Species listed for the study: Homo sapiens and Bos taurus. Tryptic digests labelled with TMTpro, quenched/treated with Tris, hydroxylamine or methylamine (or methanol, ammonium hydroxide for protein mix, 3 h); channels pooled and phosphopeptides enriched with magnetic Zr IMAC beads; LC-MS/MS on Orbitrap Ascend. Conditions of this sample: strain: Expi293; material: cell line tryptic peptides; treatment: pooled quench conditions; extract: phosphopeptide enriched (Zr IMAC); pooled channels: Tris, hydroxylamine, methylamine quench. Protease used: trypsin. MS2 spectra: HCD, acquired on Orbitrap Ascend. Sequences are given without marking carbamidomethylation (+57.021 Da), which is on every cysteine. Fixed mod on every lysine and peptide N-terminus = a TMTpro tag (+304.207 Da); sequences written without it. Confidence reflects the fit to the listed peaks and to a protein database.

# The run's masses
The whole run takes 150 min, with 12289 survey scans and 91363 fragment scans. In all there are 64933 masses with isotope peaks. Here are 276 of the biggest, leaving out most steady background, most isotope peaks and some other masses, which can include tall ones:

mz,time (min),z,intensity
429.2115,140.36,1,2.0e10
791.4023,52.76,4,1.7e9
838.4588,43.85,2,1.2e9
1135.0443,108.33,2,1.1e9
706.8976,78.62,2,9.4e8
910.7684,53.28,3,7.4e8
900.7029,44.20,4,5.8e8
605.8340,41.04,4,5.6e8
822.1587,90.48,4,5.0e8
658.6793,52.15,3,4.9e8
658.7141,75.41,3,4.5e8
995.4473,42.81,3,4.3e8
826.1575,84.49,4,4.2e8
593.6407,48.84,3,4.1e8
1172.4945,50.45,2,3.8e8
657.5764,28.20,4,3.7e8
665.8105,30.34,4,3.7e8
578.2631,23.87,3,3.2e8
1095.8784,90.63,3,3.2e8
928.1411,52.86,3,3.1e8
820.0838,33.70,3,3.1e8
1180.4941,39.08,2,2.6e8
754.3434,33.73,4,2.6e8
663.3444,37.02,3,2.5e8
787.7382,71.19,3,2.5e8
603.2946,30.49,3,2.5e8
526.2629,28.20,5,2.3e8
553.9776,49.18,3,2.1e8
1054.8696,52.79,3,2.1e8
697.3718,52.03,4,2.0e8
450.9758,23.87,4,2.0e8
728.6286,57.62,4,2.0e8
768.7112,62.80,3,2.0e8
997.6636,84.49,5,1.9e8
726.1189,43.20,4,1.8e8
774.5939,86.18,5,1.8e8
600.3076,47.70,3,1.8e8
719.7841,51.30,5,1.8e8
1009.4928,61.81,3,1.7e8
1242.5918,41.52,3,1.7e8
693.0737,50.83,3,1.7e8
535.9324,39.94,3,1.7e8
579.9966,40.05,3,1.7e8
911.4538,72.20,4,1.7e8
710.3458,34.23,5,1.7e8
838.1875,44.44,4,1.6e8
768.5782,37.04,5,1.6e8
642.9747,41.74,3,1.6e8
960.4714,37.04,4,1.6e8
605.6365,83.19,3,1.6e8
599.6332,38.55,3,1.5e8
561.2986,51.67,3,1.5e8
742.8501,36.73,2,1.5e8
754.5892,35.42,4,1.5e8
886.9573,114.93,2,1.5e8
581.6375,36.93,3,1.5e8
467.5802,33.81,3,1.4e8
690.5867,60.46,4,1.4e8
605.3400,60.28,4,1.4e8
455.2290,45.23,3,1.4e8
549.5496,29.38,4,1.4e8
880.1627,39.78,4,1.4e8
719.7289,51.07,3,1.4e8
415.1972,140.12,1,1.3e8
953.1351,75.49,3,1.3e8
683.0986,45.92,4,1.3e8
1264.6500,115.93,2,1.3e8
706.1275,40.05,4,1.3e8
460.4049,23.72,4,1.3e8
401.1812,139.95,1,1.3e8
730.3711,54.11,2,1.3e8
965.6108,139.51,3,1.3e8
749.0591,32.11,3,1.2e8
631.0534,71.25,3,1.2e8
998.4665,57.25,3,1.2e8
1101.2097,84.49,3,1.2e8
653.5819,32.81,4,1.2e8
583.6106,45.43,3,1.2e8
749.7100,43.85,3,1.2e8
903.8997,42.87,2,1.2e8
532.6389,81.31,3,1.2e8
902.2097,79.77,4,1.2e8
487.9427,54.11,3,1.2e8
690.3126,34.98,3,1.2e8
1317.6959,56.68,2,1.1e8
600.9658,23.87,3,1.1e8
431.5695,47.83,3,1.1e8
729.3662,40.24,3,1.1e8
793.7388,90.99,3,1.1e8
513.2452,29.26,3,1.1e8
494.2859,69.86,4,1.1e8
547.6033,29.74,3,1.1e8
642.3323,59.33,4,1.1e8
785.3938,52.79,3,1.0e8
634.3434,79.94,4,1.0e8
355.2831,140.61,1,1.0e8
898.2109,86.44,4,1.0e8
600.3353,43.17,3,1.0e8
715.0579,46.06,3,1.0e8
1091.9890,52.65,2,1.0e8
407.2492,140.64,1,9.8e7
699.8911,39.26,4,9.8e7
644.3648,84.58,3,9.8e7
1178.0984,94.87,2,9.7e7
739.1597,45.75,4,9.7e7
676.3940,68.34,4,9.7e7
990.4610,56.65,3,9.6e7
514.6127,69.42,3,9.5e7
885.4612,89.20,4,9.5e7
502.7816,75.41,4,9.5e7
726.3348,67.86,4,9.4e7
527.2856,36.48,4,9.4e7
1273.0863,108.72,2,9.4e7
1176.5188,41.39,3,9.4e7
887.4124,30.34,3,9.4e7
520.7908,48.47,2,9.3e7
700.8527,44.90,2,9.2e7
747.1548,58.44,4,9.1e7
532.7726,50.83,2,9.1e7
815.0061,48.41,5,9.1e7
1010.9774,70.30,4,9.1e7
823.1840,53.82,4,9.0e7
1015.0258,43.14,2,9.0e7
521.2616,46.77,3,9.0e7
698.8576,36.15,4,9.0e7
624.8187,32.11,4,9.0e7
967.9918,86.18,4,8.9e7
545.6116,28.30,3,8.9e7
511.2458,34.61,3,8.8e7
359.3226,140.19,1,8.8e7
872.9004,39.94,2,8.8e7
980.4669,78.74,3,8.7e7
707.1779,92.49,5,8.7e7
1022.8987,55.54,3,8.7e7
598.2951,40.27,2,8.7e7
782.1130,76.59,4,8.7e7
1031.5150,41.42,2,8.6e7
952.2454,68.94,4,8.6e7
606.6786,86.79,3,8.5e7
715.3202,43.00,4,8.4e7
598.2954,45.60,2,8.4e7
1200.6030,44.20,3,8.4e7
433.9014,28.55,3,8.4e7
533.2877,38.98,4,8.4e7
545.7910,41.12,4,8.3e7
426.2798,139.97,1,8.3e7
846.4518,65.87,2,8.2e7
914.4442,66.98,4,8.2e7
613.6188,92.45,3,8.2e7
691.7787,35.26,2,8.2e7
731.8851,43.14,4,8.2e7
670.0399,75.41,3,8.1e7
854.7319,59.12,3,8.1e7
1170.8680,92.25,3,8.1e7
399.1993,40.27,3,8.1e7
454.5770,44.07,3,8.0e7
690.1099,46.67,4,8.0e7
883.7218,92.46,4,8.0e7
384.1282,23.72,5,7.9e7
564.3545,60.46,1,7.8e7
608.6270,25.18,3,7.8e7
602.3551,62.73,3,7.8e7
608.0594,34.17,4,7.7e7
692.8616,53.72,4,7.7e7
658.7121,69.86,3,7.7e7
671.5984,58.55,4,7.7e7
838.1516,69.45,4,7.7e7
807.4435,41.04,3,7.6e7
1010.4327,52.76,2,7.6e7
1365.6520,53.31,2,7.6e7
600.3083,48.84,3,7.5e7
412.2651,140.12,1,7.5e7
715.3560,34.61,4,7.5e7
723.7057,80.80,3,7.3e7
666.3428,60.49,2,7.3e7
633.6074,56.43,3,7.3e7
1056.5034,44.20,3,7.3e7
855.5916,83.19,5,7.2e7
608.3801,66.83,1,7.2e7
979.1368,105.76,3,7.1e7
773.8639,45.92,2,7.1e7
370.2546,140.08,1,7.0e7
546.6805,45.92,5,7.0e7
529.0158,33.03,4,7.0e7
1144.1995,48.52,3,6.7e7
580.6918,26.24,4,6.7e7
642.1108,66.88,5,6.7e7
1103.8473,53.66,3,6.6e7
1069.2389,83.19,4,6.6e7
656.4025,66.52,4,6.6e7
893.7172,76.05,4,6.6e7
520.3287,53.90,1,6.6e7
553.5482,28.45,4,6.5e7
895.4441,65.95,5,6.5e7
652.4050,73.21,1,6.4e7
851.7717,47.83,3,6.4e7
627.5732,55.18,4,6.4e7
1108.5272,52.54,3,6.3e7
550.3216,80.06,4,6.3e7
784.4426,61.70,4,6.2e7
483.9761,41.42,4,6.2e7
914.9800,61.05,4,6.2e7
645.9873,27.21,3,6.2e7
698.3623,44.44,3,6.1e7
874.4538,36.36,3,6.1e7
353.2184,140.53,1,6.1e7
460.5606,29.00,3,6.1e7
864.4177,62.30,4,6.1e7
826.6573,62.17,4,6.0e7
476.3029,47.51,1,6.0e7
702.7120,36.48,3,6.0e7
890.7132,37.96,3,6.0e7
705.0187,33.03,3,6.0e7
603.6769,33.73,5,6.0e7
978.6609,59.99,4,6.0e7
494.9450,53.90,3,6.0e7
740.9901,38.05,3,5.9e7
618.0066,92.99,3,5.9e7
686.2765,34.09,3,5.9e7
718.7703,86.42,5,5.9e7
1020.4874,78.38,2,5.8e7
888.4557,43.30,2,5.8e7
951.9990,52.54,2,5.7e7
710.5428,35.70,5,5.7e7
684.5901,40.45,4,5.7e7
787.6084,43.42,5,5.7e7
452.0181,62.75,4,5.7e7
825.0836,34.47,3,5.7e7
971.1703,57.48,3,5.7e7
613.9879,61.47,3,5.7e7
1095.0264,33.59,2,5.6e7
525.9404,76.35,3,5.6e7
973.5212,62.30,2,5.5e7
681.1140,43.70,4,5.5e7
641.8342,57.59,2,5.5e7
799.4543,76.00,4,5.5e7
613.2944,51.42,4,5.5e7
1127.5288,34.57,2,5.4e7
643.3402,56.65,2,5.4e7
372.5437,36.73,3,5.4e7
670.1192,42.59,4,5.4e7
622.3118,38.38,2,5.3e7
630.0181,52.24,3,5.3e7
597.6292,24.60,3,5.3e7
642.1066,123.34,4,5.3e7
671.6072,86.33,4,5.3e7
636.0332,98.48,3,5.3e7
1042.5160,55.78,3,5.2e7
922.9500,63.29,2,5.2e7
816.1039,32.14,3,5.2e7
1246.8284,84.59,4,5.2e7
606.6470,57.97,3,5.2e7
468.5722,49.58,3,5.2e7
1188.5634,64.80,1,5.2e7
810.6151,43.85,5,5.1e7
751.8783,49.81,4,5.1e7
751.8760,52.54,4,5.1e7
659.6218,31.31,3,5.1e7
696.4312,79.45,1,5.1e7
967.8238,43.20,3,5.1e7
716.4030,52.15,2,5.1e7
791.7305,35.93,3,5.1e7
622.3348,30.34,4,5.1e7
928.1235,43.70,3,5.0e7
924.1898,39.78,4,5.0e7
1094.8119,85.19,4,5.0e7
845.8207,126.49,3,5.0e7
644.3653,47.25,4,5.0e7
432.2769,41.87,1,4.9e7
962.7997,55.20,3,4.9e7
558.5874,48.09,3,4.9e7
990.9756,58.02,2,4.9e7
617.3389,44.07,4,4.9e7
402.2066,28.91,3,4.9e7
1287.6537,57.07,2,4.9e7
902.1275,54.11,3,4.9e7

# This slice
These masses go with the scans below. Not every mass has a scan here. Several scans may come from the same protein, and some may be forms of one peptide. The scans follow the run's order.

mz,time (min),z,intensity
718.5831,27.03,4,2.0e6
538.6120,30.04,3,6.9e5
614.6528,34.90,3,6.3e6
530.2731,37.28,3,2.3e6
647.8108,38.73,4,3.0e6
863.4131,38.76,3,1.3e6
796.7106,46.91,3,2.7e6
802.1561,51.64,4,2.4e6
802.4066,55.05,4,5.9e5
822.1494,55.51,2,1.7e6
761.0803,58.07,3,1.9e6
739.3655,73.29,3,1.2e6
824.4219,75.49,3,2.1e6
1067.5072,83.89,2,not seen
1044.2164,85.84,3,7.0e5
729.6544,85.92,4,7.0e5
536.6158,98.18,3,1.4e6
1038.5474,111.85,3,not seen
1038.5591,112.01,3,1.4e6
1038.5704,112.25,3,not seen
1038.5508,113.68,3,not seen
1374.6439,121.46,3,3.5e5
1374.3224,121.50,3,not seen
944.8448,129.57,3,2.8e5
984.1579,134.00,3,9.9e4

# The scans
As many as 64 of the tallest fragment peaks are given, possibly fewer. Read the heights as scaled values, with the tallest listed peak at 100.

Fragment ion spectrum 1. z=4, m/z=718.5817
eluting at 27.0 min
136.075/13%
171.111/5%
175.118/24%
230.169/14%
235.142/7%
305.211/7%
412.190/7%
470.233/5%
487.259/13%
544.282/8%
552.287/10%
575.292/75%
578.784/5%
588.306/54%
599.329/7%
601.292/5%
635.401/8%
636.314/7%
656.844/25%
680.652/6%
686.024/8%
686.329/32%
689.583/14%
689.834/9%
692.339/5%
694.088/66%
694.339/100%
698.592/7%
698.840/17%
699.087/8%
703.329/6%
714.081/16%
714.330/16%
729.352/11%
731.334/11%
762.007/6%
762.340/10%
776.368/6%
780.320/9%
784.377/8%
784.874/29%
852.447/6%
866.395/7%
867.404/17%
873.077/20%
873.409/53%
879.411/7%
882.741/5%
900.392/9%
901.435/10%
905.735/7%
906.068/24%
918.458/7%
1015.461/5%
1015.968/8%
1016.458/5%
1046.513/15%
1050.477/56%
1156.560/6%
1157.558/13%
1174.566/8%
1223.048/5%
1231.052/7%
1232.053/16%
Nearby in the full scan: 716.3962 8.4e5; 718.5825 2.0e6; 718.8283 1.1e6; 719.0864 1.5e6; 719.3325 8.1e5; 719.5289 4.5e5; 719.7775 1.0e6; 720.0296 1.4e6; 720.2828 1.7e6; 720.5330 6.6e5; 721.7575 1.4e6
Possible sequences:
1. ESDKEDGRES(ph)PSYDTPSQR: 98%
Interpreted peaks:
* 136.075 = Y immonium
* 175.118 = y1
* 305.211 = intact tag
* 470.233 = y4-17
* 487.259 = y4
* 552.287 = b9(3+)
* 588.306 = y5
* 599.329 = b5(2+)
* 636.314 = b3
* 656.844 = b6(2+)
* 694.088 = prec-98(4+)
* 694.339 = prec-98(4+) M+1
* 703.329 = y6
* 714.081 = prec-18(4+)
* 714.330 = prec-17(4+)
* 731.334 = y13-98(2+)
* 762.007 = b14(3+)
* 762.340 = b14(3+) M+1
* 780.320 = y13(2+)
* 866.395 = y7
* 1050.477 = y9

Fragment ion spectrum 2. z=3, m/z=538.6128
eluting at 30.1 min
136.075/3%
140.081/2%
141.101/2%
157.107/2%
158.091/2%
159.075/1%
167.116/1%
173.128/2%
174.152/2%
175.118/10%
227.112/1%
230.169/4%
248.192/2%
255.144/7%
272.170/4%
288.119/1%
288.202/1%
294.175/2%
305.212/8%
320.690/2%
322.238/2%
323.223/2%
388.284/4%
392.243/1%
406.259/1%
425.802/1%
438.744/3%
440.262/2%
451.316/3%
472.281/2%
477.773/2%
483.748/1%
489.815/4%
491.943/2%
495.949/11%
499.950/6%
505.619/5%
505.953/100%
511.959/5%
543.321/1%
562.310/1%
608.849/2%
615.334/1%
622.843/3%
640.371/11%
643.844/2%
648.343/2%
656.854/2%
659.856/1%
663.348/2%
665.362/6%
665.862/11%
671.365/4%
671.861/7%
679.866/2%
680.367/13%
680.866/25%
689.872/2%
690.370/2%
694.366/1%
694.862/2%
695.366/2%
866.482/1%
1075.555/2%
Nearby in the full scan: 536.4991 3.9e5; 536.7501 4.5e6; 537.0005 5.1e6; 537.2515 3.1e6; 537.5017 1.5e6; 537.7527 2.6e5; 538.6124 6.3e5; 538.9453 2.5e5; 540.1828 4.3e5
Possible sequences:
1. TS(ph)SASRPASLPR: 55%
2. TSS(ph)ASRPASLPR: 40%
The fragments leave the site open.
Interpreted peaks (top candidate):
* 157.107 = y1-18
* 158.091 = y1-17
* 159.075 = int SA
* 175.118 = y1
* 255.144 = y2-17
* 272.170 = y2
* 305.212 = intact tag
* 320.690 = y6(2+)
* 406.259 = b1
* 438.744 = b6-98(2+)
* 472.281 = y4
* 477.773 = y9(2+)
* 505.953 = prec-98(3+)
* 543.321 = y5
* 562.310 = b3-98
* 622.843 = b10-98(2+)
* 640.371 = y6
* 671.365 = b11-98(2+)
* 866.482 = y8-17

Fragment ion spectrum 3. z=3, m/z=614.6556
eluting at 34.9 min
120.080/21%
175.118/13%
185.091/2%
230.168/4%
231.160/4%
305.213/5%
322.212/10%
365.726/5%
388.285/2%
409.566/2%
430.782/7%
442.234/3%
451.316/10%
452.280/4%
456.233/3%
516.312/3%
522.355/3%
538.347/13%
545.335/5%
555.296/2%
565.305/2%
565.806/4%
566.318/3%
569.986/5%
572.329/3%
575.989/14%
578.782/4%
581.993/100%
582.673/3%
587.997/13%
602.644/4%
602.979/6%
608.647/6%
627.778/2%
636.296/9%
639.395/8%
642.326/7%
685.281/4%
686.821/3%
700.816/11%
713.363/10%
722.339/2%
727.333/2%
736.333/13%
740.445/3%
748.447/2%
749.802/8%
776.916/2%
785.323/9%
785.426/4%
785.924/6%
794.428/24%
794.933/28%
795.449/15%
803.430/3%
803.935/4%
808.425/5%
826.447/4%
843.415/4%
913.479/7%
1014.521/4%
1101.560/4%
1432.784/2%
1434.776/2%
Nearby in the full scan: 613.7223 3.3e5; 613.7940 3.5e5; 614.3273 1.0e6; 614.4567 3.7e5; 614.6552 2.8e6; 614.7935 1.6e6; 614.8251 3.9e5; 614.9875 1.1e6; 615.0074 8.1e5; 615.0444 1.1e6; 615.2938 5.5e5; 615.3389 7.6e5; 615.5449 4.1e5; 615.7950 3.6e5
Possible sequences:
1. RLS(ph)STSLASGHSVR: 98%
Interpreted peaks:
* 175.118 = y1
* 231.160 = b1(2+)
* 305.213 = intact tag
* 322.212 = b3-98(2+)
* 365.726 = b4-98(2+)
* 456.233 = b5-18(2+)
* 516.312 = b7-98(2+)
* 555.296 = y5
* 581.993 = prec-98(3+)
* 608.647 = prec-18(3+)
* 642.326 = y6
* 713.363 = y7
* 785.426 = b13-98(2+)
* 785.924 = b13-98(2+) M+1
* 826.447 = y8
* 913.479 = y9
* 1014.521 = y10
* 1101.560 = y11

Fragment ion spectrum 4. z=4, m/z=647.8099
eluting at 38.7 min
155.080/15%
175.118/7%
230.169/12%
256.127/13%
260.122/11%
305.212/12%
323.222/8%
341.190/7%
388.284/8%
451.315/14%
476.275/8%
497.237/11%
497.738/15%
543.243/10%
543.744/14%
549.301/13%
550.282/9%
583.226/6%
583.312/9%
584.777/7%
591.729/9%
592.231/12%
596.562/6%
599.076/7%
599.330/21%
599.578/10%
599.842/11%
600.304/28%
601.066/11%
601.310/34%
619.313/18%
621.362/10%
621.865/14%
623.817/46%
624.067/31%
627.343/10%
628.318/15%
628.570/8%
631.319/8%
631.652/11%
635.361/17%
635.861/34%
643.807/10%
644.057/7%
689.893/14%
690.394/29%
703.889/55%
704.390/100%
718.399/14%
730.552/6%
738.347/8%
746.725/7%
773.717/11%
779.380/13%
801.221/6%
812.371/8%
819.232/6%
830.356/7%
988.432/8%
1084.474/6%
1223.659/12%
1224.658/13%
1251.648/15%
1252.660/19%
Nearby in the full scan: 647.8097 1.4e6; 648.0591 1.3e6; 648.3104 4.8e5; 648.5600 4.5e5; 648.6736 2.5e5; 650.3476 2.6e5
Possible sequences:
1. GNLELRPGGAHPGTCS(ph)PSRPGS: 85%
2. something unlisted: 15%
Interpreted peaks:
* 260.122 = y3
* 305.212 = intact tag
* 476.275 = b2
* 591.729 = y11(2+)
* 592.231 = y11(2+) M+1
* 599.842 = b9(2+)
* 600.304 = y6
* 635.361 = b10(2+)
* 703.889 = b11(2+)
* 718.399 = b4
* 1084.474 = y11-98

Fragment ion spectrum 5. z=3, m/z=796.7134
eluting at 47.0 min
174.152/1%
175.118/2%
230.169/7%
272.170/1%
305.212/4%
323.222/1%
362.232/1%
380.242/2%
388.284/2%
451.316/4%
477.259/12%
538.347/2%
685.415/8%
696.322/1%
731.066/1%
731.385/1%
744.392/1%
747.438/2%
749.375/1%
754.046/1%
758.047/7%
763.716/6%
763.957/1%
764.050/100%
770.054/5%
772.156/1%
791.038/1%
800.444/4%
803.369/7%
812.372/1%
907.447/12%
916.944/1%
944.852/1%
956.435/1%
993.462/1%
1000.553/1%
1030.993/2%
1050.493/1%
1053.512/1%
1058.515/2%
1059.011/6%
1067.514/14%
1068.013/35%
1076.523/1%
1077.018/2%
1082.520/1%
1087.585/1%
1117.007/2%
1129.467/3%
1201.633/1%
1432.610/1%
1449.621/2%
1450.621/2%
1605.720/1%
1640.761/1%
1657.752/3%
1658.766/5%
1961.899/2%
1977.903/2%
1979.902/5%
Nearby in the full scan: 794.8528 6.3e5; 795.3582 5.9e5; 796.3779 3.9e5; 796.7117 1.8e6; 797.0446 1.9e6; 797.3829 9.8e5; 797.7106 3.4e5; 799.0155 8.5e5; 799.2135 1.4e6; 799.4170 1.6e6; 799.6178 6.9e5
Possible sequences:
1. GN(deam)GS(ph)GGSRENSTVDFSK: 90%
Interpreted peaks:
* 305.212 = intact tag
* 362.232 = b1
* 451.316 = y1
* 477.259 = b2
* 538.347 = y2
* 685.415 = y3
* 696.322 = b12-98(2+)
* 764.050 = prec-98(3+)
* 791.038 = prec-17(3+)
* 800.444 = y4
* 803.369 = b14-98(2+)
* 907.447 = y15-98(2+)
* 956.435 = y15(2+)
* 1000.553 = y6
* 1087.585 = y7
* 1201.633 = y8
* 1605.720 = b14-98

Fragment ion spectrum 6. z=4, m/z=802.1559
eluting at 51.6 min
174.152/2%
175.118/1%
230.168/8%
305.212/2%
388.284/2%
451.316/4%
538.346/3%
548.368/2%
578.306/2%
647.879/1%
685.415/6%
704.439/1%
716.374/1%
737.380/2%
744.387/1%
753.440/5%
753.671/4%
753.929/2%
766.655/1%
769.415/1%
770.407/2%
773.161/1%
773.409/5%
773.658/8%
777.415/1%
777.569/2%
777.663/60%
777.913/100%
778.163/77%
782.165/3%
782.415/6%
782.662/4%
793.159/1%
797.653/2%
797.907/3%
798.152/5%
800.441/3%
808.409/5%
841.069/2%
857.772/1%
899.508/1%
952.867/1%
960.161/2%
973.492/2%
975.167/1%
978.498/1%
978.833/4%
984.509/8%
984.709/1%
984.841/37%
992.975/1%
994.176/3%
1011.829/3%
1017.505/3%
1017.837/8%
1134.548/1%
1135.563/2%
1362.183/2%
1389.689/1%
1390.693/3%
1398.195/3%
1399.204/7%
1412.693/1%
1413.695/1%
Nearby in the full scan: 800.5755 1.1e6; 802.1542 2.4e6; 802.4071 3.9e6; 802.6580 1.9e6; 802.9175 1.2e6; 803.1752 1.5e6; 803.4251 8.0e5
Possible sequences:
1. SGEIKGNGSGGS(ph)RENSTVDFSK: 25%
2. SGEIKGNGSGGSRENS(ph)TVDFSK: 25%
3. SGEIKGNGS(ph)GGSRENSTVDFSK: 25%
4. SGEIKGNGSGGSRENST(ph)VDFSK: 10%
The fragments leave the site open.
Interpreted peaks (top candidate):
* 305.212 = intact tag
* 451.316 = y1
* 538.346 = y2
* 578.306 = b3
* 647.879 = b7(2+)
* 685.415 = y3
* 777.663 = prec-98(4+)
* 777.913 = prec-98(4+) M+1
* 778.163 = prec-98(4+) M+2
* 797.653 = prec-18(4+)
* 797.907 = prec-18(4+) M+1
* 798.152 = prec-18(4+) M+2
* 800.441 = y4
* 841.069 = b19(3+)
* 899.508 = y5
* 992.975 = y17-98(2+)

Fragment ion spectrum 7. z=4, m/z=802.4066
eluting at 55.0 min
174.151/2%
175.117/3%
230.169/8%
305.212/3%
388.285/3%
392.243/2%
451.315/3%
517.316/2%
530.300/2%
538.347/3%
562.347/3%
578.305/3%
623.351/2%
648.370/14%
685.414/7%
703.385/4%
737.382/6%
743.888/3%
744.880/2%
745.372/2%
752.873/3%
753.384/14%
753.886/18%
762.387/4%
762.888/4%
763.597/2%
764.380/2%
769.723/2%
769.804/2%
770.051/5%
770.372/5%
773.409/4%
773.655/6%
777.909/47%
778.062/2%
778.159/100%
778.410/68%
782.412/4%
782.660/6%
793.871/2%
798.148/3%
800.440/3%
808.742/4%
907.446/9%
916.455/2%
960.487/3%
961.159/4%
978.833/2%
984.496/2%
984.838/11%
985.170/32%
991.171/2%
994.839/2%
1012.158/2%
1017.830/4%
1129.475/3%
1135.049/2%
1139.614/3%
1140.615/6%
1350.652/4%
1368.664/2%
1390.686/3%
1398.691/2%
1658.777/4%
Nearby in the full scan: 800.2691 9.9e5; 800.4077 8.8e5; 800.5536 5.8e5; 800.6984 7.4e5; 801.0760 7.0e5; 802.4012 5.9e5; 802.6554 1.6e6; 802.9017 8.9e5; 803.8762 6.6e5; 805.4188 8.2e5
Compared with scan 5, the neutral mass is about 818.48 Da heavier. Recurring here: that scan's y1, y2, y3 and y4.
Possible sequences:
1. SGEIKGN(deam)GS(ph)GGSRENSTVDFSK: 75%
2. SGEIKGNGSGGS(ph)RENSTVDFSK selected as M+1: 5%
3. SGEIKGNGS(ph)GGSRENSTVDFSK selected as M+1: 5%
4. something unlisted: 15%
Interpreted peaks (top candidate):
* 305.212 = intact tag
* 392.243 = b1
* 451.315 = y1
* 538.347 = y2
* 562.347 = b5(2+)
* 578.305 = b3
* 648.370 = b7(2+)
* 685.414 = y3
* 743.888 = y10(2+)
* 777.909 = prec-98(4+)
* 778.159 = prec-98(4+) M+1
* 778.410 = prec-98(4+) M+2
* 798.148 = prec-17(4+)
* 800.440 = y4
* 907.446 = y15-98(2+)

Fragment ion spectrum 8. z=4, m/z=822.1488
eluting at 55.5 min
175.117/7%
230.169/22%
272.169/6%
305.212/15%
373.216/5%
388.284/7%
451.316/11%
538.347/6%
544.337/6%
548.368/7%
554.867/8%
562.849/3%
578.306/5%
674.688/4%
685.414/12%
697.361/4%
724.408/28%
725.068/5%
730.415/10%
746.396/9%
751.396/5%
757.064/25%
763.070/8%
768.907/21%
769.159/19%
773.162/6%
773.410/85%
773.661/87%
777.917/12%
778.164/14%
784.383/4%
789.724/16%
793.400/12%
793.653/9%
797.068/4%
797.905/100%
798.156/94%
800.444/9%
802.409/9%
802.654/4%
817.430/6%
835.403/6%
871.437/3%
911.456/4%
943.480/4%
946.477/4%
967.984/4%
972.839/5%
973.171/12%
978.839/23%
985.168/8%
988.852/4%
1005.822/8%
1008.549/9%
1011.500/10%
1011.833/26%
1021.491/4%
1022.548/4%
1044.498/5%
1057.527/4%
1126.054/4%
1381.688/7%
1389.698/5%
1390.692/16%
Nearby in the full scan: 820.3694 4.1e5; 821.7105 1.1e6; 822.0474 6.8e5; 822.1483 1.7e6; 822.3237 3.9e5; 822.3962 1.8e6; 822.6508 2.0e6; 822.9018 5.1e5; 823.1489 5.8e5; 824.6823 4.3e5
Possible sequences:
1. SGEIKGNGS(ph)GGS(ph)RENSTVDFSK: 15%
2. SGEIKGNGS(ph)GGSRENS(ph)TVDFSK: 15%
3. SGEIKGNGSGGS(ph)RENS(ph)TVDFSK: 15%
4. SGEIKGNGSGGSRENS(ph)T(ph)VDFSK: 5%
5. something unlisted: 50%
The fragments leave the site open.
Interpreted peaks (top candidate):
* 305.212 = intact tag
* 451.316 = y1
* 538.347 = y2
* 578.306 = b3
* 685.414 = y3
* 800.444 = y4

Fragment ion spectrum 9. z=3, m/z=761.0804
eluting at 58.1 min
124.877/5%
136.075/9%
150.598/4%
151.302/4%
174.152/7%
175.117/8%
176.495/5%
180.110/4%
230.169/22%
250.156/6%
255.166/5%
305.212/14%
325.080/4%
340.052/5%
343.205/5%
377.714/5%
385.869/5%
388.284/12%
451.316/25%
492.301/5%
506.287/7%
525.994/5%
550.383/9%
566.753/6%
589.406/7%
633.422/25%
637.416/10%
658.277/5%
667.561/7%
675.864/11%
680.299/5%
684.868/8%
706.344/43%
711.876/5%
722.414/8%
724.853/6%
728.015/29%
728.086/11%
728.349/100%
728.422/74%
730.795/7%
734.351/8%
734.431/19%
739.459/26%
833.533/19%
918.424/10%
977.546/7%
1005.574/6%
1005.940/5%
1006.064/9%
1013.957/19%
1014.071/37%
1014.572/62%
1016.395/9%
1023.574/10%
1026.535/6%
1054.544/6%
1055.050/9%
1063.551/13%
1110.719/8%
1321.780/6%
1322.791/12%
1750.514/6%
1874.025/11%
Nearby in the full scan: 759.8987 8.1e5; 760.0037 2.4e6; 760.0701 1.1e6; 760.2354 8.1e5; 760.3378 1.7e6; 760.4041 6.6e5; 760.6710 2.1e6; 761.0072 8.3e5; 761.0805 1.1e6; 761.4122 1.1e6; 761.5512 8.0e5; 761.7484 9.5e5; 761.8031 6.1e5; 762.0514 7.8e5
Possible sequences:
1. SNMS(ph)PDKPVSVK: 99%
Interpreted peaks:
* 305.212 = intact tag
* 451.316 = y1
* 506.287 = b2
* 550.383 = y2
* 633.422 = y6(2+)
* 637.416 = y3
* 675.864 = b7-98(2+)
* 706.344 = b4-98
* 724.853 = b7(2+)
* 728.422 = prec-98(3+)
* 739.459 = y8(2+)
* 833.533 = y5
* 918.424 = b6-98
* 1016.395 = b6

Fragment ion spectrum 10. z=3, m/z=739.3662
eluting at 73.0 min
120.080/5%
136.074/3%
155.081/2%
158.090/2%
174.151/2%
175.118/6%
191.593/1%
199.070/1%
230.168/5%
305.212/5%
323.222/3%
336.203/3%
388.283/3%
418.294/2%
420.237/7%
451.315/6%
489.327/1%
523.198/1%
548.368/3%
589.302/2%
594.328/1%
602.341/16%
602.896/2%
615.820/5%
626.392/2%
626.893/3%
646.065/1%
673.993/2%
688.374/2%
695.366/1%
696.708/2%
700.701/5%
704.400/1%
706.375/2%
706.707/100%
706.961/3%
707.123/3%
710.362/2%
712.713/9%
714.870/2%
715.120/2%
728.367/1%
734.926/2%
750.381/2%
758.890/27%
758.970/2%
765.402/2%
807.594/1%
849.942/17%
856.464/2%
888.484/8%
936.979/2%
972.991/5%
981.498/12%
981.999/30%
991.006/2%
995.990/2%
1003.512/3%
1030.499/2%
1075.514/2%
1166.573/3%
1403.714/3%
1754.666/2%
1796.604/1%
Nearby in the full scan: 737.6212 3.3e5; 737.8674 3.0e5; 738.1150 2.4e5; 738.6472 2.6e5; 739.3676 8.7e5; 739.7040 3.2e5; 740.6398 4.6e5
Possible sequences:
1. DLS(ph)PPRYDSLVQSQAR: 99%
Interpreted peaks:
* 136.074 = Y immonium
* 158.090 = y1-17
* 175.118 = y1
* 305.212 = intact tag
* 420.237 = b1
* 589.302 = y5
* 602.341 = b3-98
* 615.820 = b8-98(2+)
* 688.374 = y6
* 706.707 = prec-98(3+)
* 710.362 = y12(2+)
* 750.381 = y13-17(2+)
* 758.890 = y13(2+)
* 849.942 = y15-98(2+)
* 888.484 = y8
* 936.979 = b14-98(2+)
* 1003.512 = y9
* 1166.573 = y10

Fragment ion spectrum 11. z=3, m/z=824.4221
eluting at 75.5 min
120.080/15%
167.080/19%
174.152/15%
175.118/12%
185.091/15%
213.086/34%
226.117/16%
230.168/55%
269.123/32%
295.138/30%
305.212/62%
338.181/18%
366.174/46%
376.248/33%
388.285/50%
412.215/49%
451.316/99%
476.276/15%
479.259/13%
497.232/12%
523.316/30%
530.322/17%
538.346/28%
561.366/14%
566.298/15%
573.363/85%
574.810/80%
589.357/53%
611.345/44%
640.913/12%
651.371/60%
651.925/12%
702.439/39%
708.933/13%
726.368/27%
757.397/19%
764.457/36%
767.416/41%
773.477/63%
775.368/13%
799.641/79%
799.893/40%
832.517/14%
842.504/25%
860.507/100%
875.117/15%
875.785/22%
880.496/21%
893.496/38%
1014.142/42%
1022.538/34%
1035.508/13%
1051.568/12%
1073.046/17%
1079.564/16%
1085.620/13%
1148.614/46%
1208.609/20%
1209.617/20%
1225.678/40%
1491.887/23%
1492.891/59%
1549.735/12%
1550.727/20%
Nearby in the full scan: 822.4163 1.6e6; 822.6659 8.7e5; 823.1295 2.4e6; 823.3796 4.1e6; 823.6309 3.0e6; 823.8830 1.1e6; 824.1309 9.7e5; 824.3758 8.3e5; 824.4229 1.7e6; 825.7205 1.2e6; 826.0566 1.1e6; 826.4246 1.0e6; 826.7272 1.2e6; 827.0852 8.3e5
Possible sequences:
1. NGILASPQS(ph)APGNLDNSK: 98%
Interpreted peaks:
* 226.117 = int APG
* 269.123 = int PGN
* 305.212 = intact tag
* 451.316 = y1
* 476.276 = b2
* 497.232 = int PGNLD
* 538.346 = y2
* 561.366 = a3
* 566.298 = y8-17(2+)
* 574.810 = y8(2+)
* 589.357 = b3
* 702.439 = b4
* 757.397 = y12-98(2+)
* 767.416 = y4
* 773.477 = b5
* 832.517 = a6
* 842.504 = b6-18
* 860.507 = b6
* 880.496 = y5
* 1051.568 = y7
* 1085.620 = b8
* 1148.614 = y8
* 1225.678 = b10-98

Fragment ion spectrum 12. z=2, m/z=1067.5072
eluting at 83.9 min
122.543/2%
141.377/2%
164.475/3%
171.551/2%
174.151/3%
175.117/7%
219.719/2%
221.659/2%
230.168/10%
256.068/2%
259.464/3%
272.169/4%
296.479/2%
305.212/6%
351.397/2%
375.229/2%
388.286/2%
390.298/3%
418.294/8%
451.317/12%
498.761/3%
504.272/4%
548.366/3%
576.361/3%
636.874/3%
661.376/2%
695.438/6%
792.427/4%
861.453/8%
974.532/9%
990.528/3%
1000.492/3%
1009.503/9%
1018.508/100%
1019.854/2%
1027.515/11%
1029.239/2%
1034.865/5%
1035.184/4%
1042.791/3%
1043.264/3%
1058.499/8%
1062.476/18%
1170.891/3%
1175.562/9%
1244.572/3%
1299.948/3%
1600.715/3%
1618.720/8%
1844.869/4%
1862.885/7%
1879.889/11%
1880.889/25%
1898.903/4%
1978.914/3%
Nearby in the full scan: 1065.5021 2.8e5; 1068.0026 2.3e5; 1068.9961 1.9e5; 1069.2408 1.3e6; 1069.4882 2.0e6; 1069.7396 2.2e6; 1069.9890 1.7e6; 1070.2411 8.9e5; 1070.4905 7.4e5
Possible sequences:
1. LGTSES(ph)LPCTAEELSR: 98%
Interpreted peaks:
* 175.117 = y1
* 305.212 = intact tag
* 375.229 = y3
* 390.298 = a1
* 418.294 = b1
* 504.272 = y4
* 548.366 = a3
* 576.361 = b3
* 792.427 = b5
* 861.453 = b6-98
* 974.532 = b7-98
* 1018.508 = prec-98(2+)
* 1058.499 = prec-18(2+)
* 1062.476 = y9
* 1175.562 = y10
* 1244.572 = y11-98
* 1618.720 = y15-98

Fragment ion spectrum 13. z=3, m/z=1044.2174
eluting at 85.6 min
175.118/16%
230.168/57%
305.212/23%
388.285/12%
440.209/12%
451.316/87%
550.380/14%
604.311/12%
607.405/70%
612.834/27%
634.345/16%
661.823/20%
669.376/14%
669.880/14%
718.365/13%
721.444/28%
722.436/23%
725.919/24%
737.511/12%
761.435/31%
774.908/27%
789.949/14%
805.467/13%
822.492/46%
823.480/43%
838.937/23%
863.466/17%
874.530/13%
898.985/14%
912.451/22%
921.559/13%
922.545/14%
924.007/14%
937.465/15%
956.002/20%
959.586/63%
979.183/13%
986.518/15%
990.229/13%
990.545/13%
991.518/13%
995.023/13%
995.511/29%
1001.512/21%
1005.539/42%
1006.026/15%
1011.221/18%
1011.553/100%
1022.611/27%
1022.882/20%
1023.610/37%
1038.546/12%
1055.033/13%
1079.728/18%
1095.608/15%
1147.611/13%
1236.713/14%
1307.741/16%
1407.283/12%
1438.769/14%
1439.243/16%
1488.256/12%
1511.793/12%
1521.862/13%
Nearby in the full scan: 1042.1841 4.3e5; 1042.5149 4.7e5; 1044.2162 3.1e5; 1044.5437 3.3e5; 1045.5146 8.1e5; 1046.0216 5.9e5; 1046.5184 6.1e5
Possible sequences:
1. TKS(ph)SDDLLAGM(ox)AGGVTVTN(deam)GVK: 85%
2. something unlisted: 15%
Interpreted peaks:
* 305.212 = intact tag
* 451.316 = y1
* 550.380 = y2
* 604.311 = b5(2+)
* 607.405 = y3
* 612.834 = b6-98(2+)
* 661.823 = b6(2+)
* 669.376 = b7-98(2+)
* 669.880 = b7-98(2+) M+1
* 718.365 = b7(2+)
* 722.436 = y4
* 725.919 = b8-98(2+)
* 761.435 = b9-98(2+)
* 774.908 = b8(2+)
* 789.949 = b10-98(2+)
* 805.467 = y5-18
* 823.480 = y5
* 838.937 = b10(2+)
* 863.466 = b11-98(2+)
* 898.985 = b12-98(2+)
* 912.451 = b11(2+)
* 922.545 = y6
* 956.002 = b14-98(2+)
* 1005.539 = b15-98(2+)
* 1011.553 = prec-98(3+)
* 1022.882 = prec-64(3+)
* 1038.546 = prec-17(3+)
* 1055.033 = y19-17(2+)
* 1236.713 = y10
* 1307.741 = y11
* 1511.793 = y13
* 1521.862 = b9-98

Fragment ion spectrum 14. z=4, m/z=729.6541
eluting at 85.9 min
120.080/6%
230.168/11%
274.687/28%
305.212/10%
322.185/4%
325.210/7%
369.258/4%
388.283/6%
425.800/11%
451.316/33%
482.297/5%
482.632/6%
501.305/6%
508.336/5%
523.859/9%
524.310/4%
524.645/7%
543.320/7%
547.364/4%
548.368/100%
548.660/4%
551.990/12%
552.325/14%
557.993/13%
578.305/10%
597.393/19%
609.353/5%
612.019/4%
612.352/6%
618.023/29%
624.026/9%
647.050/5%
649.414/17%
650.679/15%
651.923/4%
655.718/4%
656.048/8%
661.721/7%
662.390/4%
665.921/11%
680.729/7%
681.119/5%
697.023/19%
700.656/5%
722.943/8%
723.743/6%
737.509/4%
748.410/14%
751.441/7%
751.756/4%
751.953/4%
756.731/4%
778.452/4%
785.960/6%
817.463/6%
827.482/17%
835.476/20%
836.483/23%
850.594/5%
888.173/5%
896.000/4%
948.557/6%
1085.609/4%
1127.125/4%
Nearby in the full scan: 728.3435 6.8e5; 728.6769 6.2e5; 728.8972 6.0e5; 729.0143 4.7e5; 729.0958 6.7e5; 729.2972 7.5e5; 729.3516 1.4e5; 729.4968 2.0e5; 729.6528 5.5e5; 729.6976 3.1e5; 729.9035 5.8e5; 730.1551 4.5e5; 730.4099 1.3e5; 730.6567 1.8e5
Possible sequences:
1. KIPVFHNGS(ph)TPTLGETPK: 60%
2. KIPVFHNGST(ph)PTLGETPK: 35%
The fragments leave the site open.
Interpreted peaks (top candidate):
* 120.080 = F immonium
* 274.687 = y2(2+)
* 305.212 = intact tag
* 325.210 = y3(2+)
* 369.258 = b1(2+)
* 425.800 = b2(2+)
* 451.316 = y1
* 482.297 = b7(3+)
* 482.632 = b7(3+) M+1
* 501.305 = b8(3+)
* 523.859 = b4(2+)
* 548.368 = y2
* 597.393 = b5(2+)
* 649.414 = y3
* 665.921 = b6(2+)
* 722.943 = b7(2+)
* 737.509 = b1
* 778.452 = y4
* 785.960 = b9-98(2+)
* 817.463 = y5-18
* 835.476 = y5
* 836.483 = b10-98(2+)
* 850.594 = b2
* 948.557 = y6

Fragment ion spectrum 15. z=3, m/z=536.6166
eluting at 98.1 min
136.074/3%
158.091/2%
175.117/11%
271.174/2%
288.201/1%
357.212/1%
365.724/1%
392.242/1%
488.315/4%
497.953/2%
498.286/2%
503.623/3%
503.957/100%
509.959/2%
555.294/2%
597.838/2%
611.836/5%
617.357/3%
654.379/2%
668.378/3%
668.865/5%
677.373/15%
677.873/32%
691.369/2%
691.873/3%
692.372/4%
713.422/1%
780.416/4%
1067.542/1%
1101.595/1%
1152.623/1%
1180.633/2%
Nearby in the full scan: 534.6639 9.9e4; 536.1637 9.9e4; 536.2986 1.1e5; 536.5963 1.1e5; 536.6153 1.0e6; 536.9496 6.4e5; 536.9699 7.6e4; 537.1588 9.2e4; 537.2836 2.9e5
Possible sequences:
1. SLS(ph)RYESLLR: 90%
2. S(ph)LSRYESLLR: 10%
The fragments leave the site open.
Interpreted peaks (top candidate):
* 136.074 = Y immonium
* 158.091 = y1-17
* 175.117 = y1
* 271.174 = y2-17
* 288.201 = y2
* 365.724 = b4-98(2+)
* 392.242 = b1
* 488.315 = y4
* 503.957 = prec-98(3+)
* 555.294 = b7-98(2+)
* 611.836 = b8-98(2+)
* 617.357 = y5
* 668.378 = b9-98(2+)
* 780.416 = y6

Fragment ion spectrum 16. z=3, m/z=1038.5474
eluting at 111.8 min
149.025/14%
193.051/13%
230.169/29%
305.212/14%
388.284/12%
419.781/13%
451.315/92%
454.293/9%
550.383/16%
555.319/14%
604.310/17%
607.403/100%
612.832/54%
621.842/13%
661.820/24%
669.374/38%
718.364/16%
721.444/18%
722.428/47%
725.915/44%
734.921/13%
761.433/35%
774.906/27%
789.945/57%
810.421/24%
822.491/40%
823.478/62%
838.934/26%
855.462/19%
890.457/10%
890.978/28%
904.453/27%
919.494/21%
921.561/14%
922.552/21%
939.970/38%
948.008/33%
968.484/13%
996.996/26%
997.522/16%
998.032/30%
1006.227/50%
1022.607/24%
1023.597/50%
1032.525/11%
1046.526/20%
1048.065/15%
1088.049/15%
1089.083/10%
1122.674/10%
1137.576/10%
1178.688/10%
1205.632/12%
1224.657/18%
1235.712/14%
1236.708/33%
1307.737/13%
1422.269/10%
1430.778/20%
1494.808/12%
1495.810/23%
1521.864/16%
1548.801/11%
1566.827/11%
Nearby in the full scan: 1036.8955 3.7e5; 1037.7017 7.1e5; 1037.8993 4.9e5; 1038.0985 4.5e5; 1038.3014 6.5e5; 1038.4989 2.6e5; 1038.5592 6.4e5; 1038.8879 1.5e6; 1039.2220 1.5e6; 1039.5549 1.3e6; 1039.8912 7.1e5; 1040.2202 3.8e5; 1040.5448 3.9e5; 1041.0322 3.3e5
Compared with scan 13, the neutral mass is about 17.01 Da lighter. Shared peaks include that scan's b5(2+), b6(2+), b7(2+), b8(2+), b10(2+), y1, y2 and y3. Moved by the same mass: that scan's y13 to 1494.808.
Possible sequences:
1. TKS(ph)SDDLLAGMAGGVTVTNGVK: 60%
2. T(ph)KSSDDLLAGMAGGVTVTNGVK: 30%
3. TKSS(ph)DDLLAGMAGGVTVTNGVK: 10%
The fragments leave the site open.
Interpreted peaks (top candidate):
* 305.212 = intact tag
* 419.781 = b2(2+)
* 451.315 = y1
* 454.293 = b3-98(2+)
* 550.383 = y2
* 555.319 = b5-98(2+)
* 604.310 = b5(2+)
* 607.403 = y3
* 612.832 = b6-98(2+)
* 661.820 = b6(2+)
* 669.374 = b7-98(2+)
* 718.364 = b7(2+)
* 721.444 = y4
* 725.915 = b8-98(2+)
* 761.433 = b9-98(2+)
* 774.906 = b8(2+)
* 789.945 = b10-98(2+)
* 810.421 = b9(2+)
* 822.491 = y5
* 838.934 = b10(2+)
* 855.462 = b11-98(2+)
* 890.978 = b12-98(2+)
* 904.453 = b11(2+)
* 919.494 = b13-98(2+)
* 921.561 = y6
* 939.970 = b12(2+)
* 948.008 = b14-98(2+)
* 968.484 = b13(2+)
* 996.996 = b14(2+)
* 1022.607 = y7
* 1046.526 = b15(2+)
* 1048.065 = b16-98(2+)
* 1088.049 = b16-18(2+)
* 1137.576 = b17-18(2+)
* 1178.688 = y9
* 1224.657 = b6-98
* 1235.712 = y10
* 1494.808 = y13
* 1521.864 = b9-98
* 1548.801 = b8

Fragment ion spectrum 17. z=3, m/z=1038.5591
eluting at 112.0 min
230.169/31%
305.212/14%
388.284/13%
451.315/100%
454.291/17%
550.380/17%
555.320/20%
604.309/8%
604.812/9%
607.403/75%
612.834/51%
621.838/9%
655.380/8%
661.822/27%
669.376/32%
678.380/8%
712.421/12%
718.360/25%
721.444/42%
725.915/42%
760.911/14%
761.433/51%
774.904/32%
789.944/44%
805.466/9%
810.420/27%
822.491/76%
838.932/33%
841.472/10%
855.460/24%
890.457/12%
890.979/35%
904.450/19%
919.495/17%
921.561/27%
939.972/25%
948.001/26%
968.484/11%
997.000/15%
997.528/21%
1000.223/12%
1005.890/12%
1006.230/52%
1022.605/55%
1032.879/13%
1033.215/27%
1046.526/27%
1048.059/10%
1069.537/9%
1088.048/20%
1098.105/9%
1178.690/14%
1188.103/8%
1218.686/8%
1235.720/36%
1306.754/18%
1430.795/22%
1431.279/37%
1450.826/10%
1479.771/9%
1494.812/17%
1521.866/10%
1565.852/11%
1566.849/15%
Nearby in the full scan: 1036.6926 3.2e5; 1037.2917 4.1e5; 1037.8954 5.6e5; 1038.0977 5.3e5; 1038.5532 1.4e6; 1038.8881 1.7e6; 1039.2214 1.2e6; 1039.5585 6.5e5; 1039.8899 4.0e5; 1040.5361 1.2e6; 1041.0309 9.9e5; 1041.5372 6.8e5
Relative to scan 13, this peptide measures about 16.97 Da lighter. The peaks in common include scan 13's b5(2+), b6(2+), b7(2+), b8(2+), b10(2+), y1, y2 and y3. Moved by the same mass: scan 13's y13 to 1494.812.
Possible sequences:
1. T(ph)KSSDDLLAGMAGGVTVTNGVK: 70%
2. TKS(ph)SDDLLAGMAGGVTVTNGVK: 25%
The fragments leave the site open.
Interpreted peaks (top candidate):
* 305.212 = intact tag
* 451.315 = y1
* 454.291 = b3-98(2+)
* 550.380 = y2
* 555.320 = b5-98(2+)
* 604.309 = b5(2+)
* 604.812 = b5(2+) M+1
* 607.403 = y3
* 612.834 = b6-98(2+)
* 661.822 = b6(2+)
* 669.376 = b7-98(2+)
* 718.360 = b7(2+)
* 721.444 = y4
* 725.915 = b8-98(2+)
* 761.433 = b9-98(2+)
* 774.904 = b8(2+)
* 789.944 = b10-98(2+)
* 805.466 = y5-17
* 810.420 = b9(2+)
* 822.491 = y5
* 838.932 = b10(2+)
* 855.460 = b11-98(2+)
* 890.979 = b12-98(2+)
* 904.450 = b11(2+)
* 919.495 = b13-98(2+)
* 921.561 = y6
* 939.972 = b12(2+)
* 948.001 = b14-98(2+)
* 968.484 = b13(2+)
* 997.000 = b14(2+)
* 997.528 = b15-98(2+)
* 1005.890 = prec-98(3+)
* 1022.605 = y7
* 1032.879 = prec-17(3+)
* 1033.215 = prec-17(3+) M+1
* 1046.526 = b15(2+)
* 1048.059 = b16-98(2+)
* 1088.048 = b16-18(2+)
* 1178.690 = y9
* 1188.103 = b18-18(2+)
* 1218.686 = y10-17
* 1235.720 = y10
* 1306.754 = y11
* 1450.826 = b8-98
* 1494.812 = y13
* 1521.866 = b9-98
* 1565.852 = y14
* 1566.849 = y14 M+1

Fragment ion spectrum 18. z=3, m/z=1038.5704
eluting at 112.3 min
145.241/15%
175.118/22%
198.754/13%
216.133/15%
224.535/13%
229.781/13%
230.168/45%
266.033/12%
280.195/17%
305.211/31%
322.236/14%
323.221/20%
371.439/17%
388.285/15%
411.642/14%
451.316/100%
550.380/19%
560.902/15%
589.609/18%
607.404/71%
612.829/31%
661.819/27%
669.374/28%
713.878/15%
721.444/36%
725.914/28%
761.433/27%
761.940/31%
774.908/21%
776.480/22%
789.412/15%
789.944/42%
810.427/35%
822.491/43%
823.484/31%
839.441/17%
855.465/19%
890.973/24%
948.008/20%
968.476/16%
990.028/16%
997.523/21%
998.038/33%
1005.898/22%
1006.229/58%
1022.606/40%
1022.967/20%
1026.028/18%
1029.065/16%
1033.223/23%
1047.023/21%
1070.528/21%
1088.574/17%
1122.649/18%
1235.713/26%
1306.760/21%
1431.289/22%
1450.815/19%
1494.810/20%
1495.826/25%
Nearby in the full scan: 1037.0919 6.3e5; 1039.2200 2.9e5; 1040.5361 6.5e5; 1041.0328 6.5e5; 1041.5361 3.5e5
Possible sequences:
1. TKSS(ph)DDLLAGMAGGVTVTNGVK: 35%
2. T(ph)KSSDDLLAGMAGGVTVTNGVK: 30%
3. TKS(ph)SDDLLAGMAGGVTVTNGVK: 25%
The fragments leave the site open.
Interpreted peaks (top candidate):
* 305.211 = intact tag
* 451.316 = y1
* 550.380 = y2
* 607.404 = y3
* 612.829 = b6-98(2+)
* 661.819 = b6(2+)
* 669.374 = b7-98(2+)
* 721.444 = y4
* 725.914 = b8-98(2+)
* 761.433 = b9-98(2+)
* 761.940 = b9-98(2+) M+1
* 774.908 = b8(2+)
* 789.944 = b10-98(2+)
* 810.427 = b9(2+)
* 822.491 = y5
* 855.465 = b11-98(2+)
* 890.973 = b12-98(2+)
* 948.008 = b14-98(2+)
* 968.476 = b13(2+)
* 997.523 = b15-98(2+)
* 1005.898 = prec-98(3+)
* 1006.229 = prec-98(3+) M+1
* 1022.606 = y7
* 1235.713 = y10
* 1306.760 = y11
* 1450.815 = b8-98
* 1494.810 = y13
* 1495.826 = y13 M+1

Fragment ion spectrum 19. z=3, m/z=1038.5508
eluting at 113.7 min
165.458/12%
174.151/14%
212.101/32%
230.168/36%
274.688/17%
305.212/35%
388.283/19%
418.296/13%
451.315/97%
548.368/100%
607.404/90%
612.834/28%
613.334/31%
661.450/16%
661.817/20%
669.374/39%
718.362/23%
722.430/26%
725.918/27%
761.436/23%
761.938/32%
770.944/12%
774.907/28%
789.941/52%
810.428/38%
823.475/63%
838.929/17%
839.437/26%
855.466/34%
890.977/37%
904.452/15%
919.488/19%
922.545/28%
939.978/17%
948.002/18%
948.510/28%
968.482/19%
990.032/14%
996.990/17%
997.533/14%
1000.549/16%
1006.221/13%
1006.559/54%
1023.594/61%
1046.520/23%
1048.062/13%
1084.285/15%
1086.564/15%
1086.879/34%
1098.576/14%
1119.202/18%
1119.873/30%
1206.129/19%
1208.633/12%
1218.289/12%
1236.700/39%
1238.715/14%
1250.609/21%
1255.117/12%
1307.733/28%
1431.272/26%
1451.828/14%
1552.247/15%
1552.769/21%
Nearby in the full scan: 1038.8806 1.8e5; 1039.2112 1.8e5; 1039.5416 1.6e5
Possible sequences:
1. TKSS(ph)DDLLAGMAGGVTVTNGVK: 45%
2. TKS(ph)SDDLLAGMAGGVTVTNGVK: 30%
3. T(ph)KSSDDLLAGMAGGVTVTNGVK: 25%
The fragments leave the site open.
Interpreted peaks (top candidate):
* 305.212 = intact tag
* 451.315 = y1
* 607.404 = y3
* 612.834 = b6-98(2+)
* 613.334 = b6-98(2+) M+1
* 661.817 = b6(2+)
* 669.374 = b7-98(2+)
* 718.362 = b7(2+)
* 725.918 = b8-98(2+)
* 761.436 = b9-98(2+)
* 761.938 = b9-98(2+) M+1
* 774.907 = b8(2+)
* 789.941 = b10-98(2+)
* 810.428 = b9(2+)
* 838.929 = b10(2+)
* 839.437 = b10(2+) M+1
* 855.466 = b11-98(2+)
* 890.977 = b12-98(2+)
* 904.452 = b11(2+)
* 919.488 = b13-98(2+)
* 939.978 = b12(2+)
* 948.002 = b14-98(2+)
* 948.510 = b14-98(2+) M+1
* 968.482 = b13(2+)
* 996.990 = b14(2+)
* 997.533 = b15-98(2+)
* 1046.520 = b15(2+)
* 1048.062 = b16-98(2+)

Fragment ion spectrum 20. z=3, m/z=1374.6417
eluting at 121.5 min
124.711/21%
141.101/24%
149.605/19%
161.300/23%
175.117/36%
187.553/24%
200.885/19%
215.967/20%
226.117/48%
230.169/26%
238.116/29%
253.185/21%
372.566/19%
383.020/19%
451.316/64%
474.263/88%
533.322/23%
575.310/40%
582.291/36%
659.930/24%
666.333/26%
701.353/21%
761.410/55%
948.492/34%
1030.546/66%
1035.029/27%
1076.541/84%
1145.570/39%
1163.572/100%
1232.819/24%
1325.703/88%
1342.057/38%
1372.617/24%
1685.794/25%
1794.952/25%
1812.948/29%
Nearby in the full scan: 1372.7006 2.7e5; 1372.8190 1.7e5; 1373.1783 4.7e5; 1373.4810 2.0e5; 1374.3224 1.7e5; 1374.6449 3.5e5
Possible sequences:
1. DISAQEGASPASLMAMGTTSPQLSLSSS(ph)PTASVTPTTR selected as M+2: 30%
2. DISAQEGASPASLMAMGTTS(ph)PQLSLSSSPTASVTPTTR selected as M+2: 10%
3. DISAQEGASPASLMAMGTTSPQLSLSS(ph)SPTASVTPTTR selected as M+2: 5%
4. DISAQEGASPASLMAMGTTSPQLSLS(ph)SSPTASVTPTTR selected as M+2: 5%
5. something unlisted: 50%
The fragments leave the site open.
Interpreted peaks (top candidate):
* 175.117 = y1
* 226.117 = int PQ
* 474.263 = y4
* 533.322 = b2
* 575.310 = y5
* 761.410 = y7
* 948.492 = b6
* 1030.546 = y10
* 1076.541 = b8
* 1145.570 = b9-18
* 1163.572 = b9

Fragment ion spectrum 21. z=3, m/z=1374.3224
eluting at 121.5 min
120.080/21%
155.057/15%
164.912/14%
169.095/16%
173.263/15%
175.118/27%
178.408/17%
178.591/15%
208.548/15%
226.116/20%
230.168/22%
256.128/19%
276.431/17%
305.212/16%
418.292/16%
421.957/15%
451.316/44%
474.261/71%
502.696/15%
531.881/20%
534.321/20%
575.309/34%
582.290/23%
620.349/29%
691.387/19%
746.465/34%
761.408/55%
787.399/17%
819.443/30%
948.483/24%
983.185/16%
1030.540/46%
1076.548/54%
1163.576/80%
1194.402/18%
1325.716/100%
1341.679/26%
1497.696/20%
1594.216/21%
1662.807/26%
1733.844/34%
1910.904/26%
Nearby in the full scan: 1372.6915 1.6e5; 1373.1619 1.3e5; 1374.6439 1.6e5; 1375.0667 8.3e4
Possible sequences:
1. DISAQEGASPASLMAMGTTSPQLSLSSS(ph)PTASVTPTTR selected as M+1: 50%
2. DISAQEGASPASLMAMGTTSPQLSLSS(ph)SPTASVTPTTR selected as M+1: 10%
3. DISAQEGASPASLMAMGTTS(ph)PQLSLSSSPTASVTPTTR selected as M+1: 10%
4. DISAQEGASPASLMAMGTTSPQLSLS(ph)SSPTASVTPTTR selected as M+1: 10%
5. something unlisted: 20%
The fragments leave the site open.
Interpreted peaks (top candidate):
* 169.095 = int PA
* 175.118 = y1
* 226.116 = int PQ
* 256.128 = int ASP
* 305.212 = intact tag
* 474.261 = y4
* 575.309 = y5
* 620.349 = b3
* 691.387 = b4
* 761.408 = y7
* 819.443 = b5
* 948.483 = b6
* 1030.540 = y10
* 1076.548 = b8
* 1163.576 = b9
* 1662.807 = b14
* 1733.844 = b15

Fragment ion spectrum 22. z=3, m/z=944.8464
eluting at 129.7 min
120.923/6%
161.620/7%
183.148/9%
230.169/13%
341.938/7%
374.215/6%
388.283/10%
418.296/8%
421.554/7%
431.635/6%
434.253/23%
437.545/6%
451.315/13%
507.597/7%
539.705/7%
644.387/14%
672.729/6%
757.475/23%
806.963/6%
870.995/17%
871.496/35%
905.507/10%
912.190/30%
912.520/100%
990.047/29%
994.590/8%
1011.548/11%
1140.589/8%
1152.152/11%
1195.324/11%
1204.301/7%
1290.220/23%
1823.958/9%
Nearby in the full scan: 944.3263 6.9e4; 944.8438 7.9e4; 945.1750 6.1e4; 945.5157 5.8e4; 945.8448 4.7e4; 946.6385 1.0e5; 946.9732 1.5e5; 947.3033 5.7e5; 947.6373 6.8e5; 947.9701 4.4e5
Possible sequences:
1. EPLIPAS(ph)PKAEPIWELPTR: 90%
Interpreted peaks:
* 434.253 = b1
* 644.387 = b3
* 757.475 = b4
* 870.995 = y12(2+)
* 871.496 = y12(2+) M+1
* 905.507 = y13-98(2+)
* 912.190 = prec-98(3+)
* 994.590 = b7-98
* 1011.548 = y8
* 1140.589 = y9

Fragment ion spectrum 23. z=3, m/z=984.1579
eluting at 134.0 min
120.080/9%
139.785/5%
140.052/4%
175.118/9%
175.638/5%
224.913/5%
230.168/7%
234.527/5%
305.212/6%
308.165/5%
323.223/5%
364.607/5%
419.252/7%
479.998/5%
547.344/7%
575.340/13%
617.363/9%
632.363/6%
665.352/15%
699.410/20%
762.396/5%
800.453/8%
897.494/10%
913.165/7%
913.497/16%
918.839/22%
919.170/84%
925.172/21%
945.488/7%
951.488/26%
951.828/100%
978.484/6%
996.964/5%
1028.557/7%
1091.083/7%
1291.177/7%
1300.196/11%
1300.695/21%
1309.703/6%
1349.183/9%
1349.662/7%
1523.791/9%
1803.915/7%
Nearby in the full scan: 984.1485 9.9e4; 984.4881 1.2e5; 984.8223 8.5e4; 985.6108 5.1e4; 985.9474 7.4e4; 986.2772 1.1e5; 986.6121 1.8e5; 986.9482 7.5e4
Possible sequences:
1. NGVGPAPS(ph)LSELDLRPPS(ph)PINLSR: 55%
2. NGVGPAPSLS(ph)ELDLRPPS(ph)PINLSR: 35%
The fragments leave the site open.
Interpreted peaks (top candidate):
* 175.118 = y1
* 305.212 = intact tag
* 419.252 = b1
* 547.344 = a3
* 575.340 = b3
* 632.363 = b4
* 665.352 = y11(2+)
* 699.410 = y6
* 800.453 = b6
* 897.494 = b7
* 951.488 = prec-98(3+)
* 978.484 = prec-17(3+)
* 1523.791 = b13-98

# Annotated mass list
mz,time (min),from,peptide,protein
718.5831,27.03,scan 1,ESDKEDGRES(ph)PSYDTPSQR,SLC4A7
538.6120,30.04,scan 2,TS(ph)SASRPASLPR (site uncertain),SPECC1L
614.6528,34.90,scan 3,RLS(ph)STSLASGHSVR,PRKD2
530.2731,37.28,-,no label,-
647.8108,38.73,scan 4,GNLELRPGGAHPGTCS(ph)PSRPGS,CDK5RAP2
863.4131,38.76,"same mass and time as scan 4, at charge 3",GNLELRPGGAHPGTCS(ph)PSRPGS,CDK5RAP2
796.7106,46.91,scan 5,GN(deam)GS(ph)GGSRENSTVDFSK,SLC4A7
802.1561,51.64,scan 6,SGEIKGNGSGGS(ph)RENSTVDFSK (site uncertain),SLC4A7
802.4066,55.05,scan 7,SGEIKGN(deam)GS(ph)GGSRENSTVDFSK (modification uncertain),SLC4A7
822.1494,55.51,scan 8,SGEIKGNGS(ph)GGS(ph)RENSTVDFSK (only a guess),"SLC4A7, if the peptide is right"
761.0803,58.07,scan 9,SNMS(ph)PDKPVSVK,a variant or close relative of SLC4A7
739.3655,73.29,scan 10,DLS(ph)PPRYDSLVQSQAR,CDK5RAP2
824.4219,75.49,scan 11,NGILASPQS(ph)APGNLDNSK,a variant or close relative of SLC4A7
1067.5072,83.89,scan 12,LGTSES(ph)LPCTAEELSR,PRKD2
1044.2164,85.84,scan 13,TKS(ph)SDDLLAGM(ox)AGGVTVTN(deam)GVK,SPECC1L
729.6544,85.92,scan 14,KIPVFHNGS(ph)TPTLGETPK (site uncertain),SLC4A7
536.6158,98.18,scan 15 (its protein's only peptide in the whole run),SLS(ph)RYESLLR (site uncertain),PLXNA3 (rests on one peptide)
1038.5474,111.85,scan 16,TKS(ph)SDDLLAGMAGGVTVTNGVK (site uncertain),SPECC1L
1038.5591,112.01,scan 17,T(ph)KSSDDLLAGMAGGVTVTNGVK (site uncertain),SPECC1L
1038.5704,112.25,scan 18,TKSS(ph)DDLLAGMAGGVTVTNGVK (site uncertain),SPECC1L
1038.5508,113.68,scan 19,TKSS(ph)DDLLAGMAGGVTVTNGVK (site uncertain),SPECC1L
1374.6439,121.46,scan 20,DISAQEGASPASLMAMGTTSPQLSLSSS(ph)PTASVTPTTR selected as M+2 (only a guess),"SPECC1L, if the peptide is right"
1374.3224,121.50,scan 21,DISAQEGASPASLMAMGTTSPQLSLSSS(ph)PTASVTPTTR selected as M+1 (uncertain),"SPECC1L, if the peptide is right"
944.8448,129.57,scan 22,EPLIPAS(ph)PKAEPIWELPTR,FHOD1
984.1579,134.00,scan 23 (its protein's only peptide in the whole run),NGVGPAPS(ph)LSELDLRPPS(ph)PINLSR (site uncertain),PRRT3 (rests on one peptide)

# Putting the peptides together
- Scans 1, 5, 6, 7, 9, 11 and 14: 6 peptides of Sodium bicarbonate cotransporter 3 (SLC4A7, Q9Y6M7) or of its close relatives. Scan 8 may belong here too.
- Scans 2, 13, 16, 17, 18 and 19: 2 peptides of Cytospin-A (SPECC1L, Q69YQ0). These scans cover residues 52-73 and 920-931 of its 1117 residues. Scans 20 and 21 may belong here too.
- Scans 3 and 12: 2 peptides of Serine/threonine-protein kinase D2 (PRKD2, Q9BZL6). These scans cover residues 195-224 of its 878 residues.
- Scans 4 and 10: 2 peptides of CDK5 regulatory subunit-associated protein 2 (CDK5RAP2, Q96SN8). These scans cover residues 1236-1251 and 1872-1893 of its 1893 residues.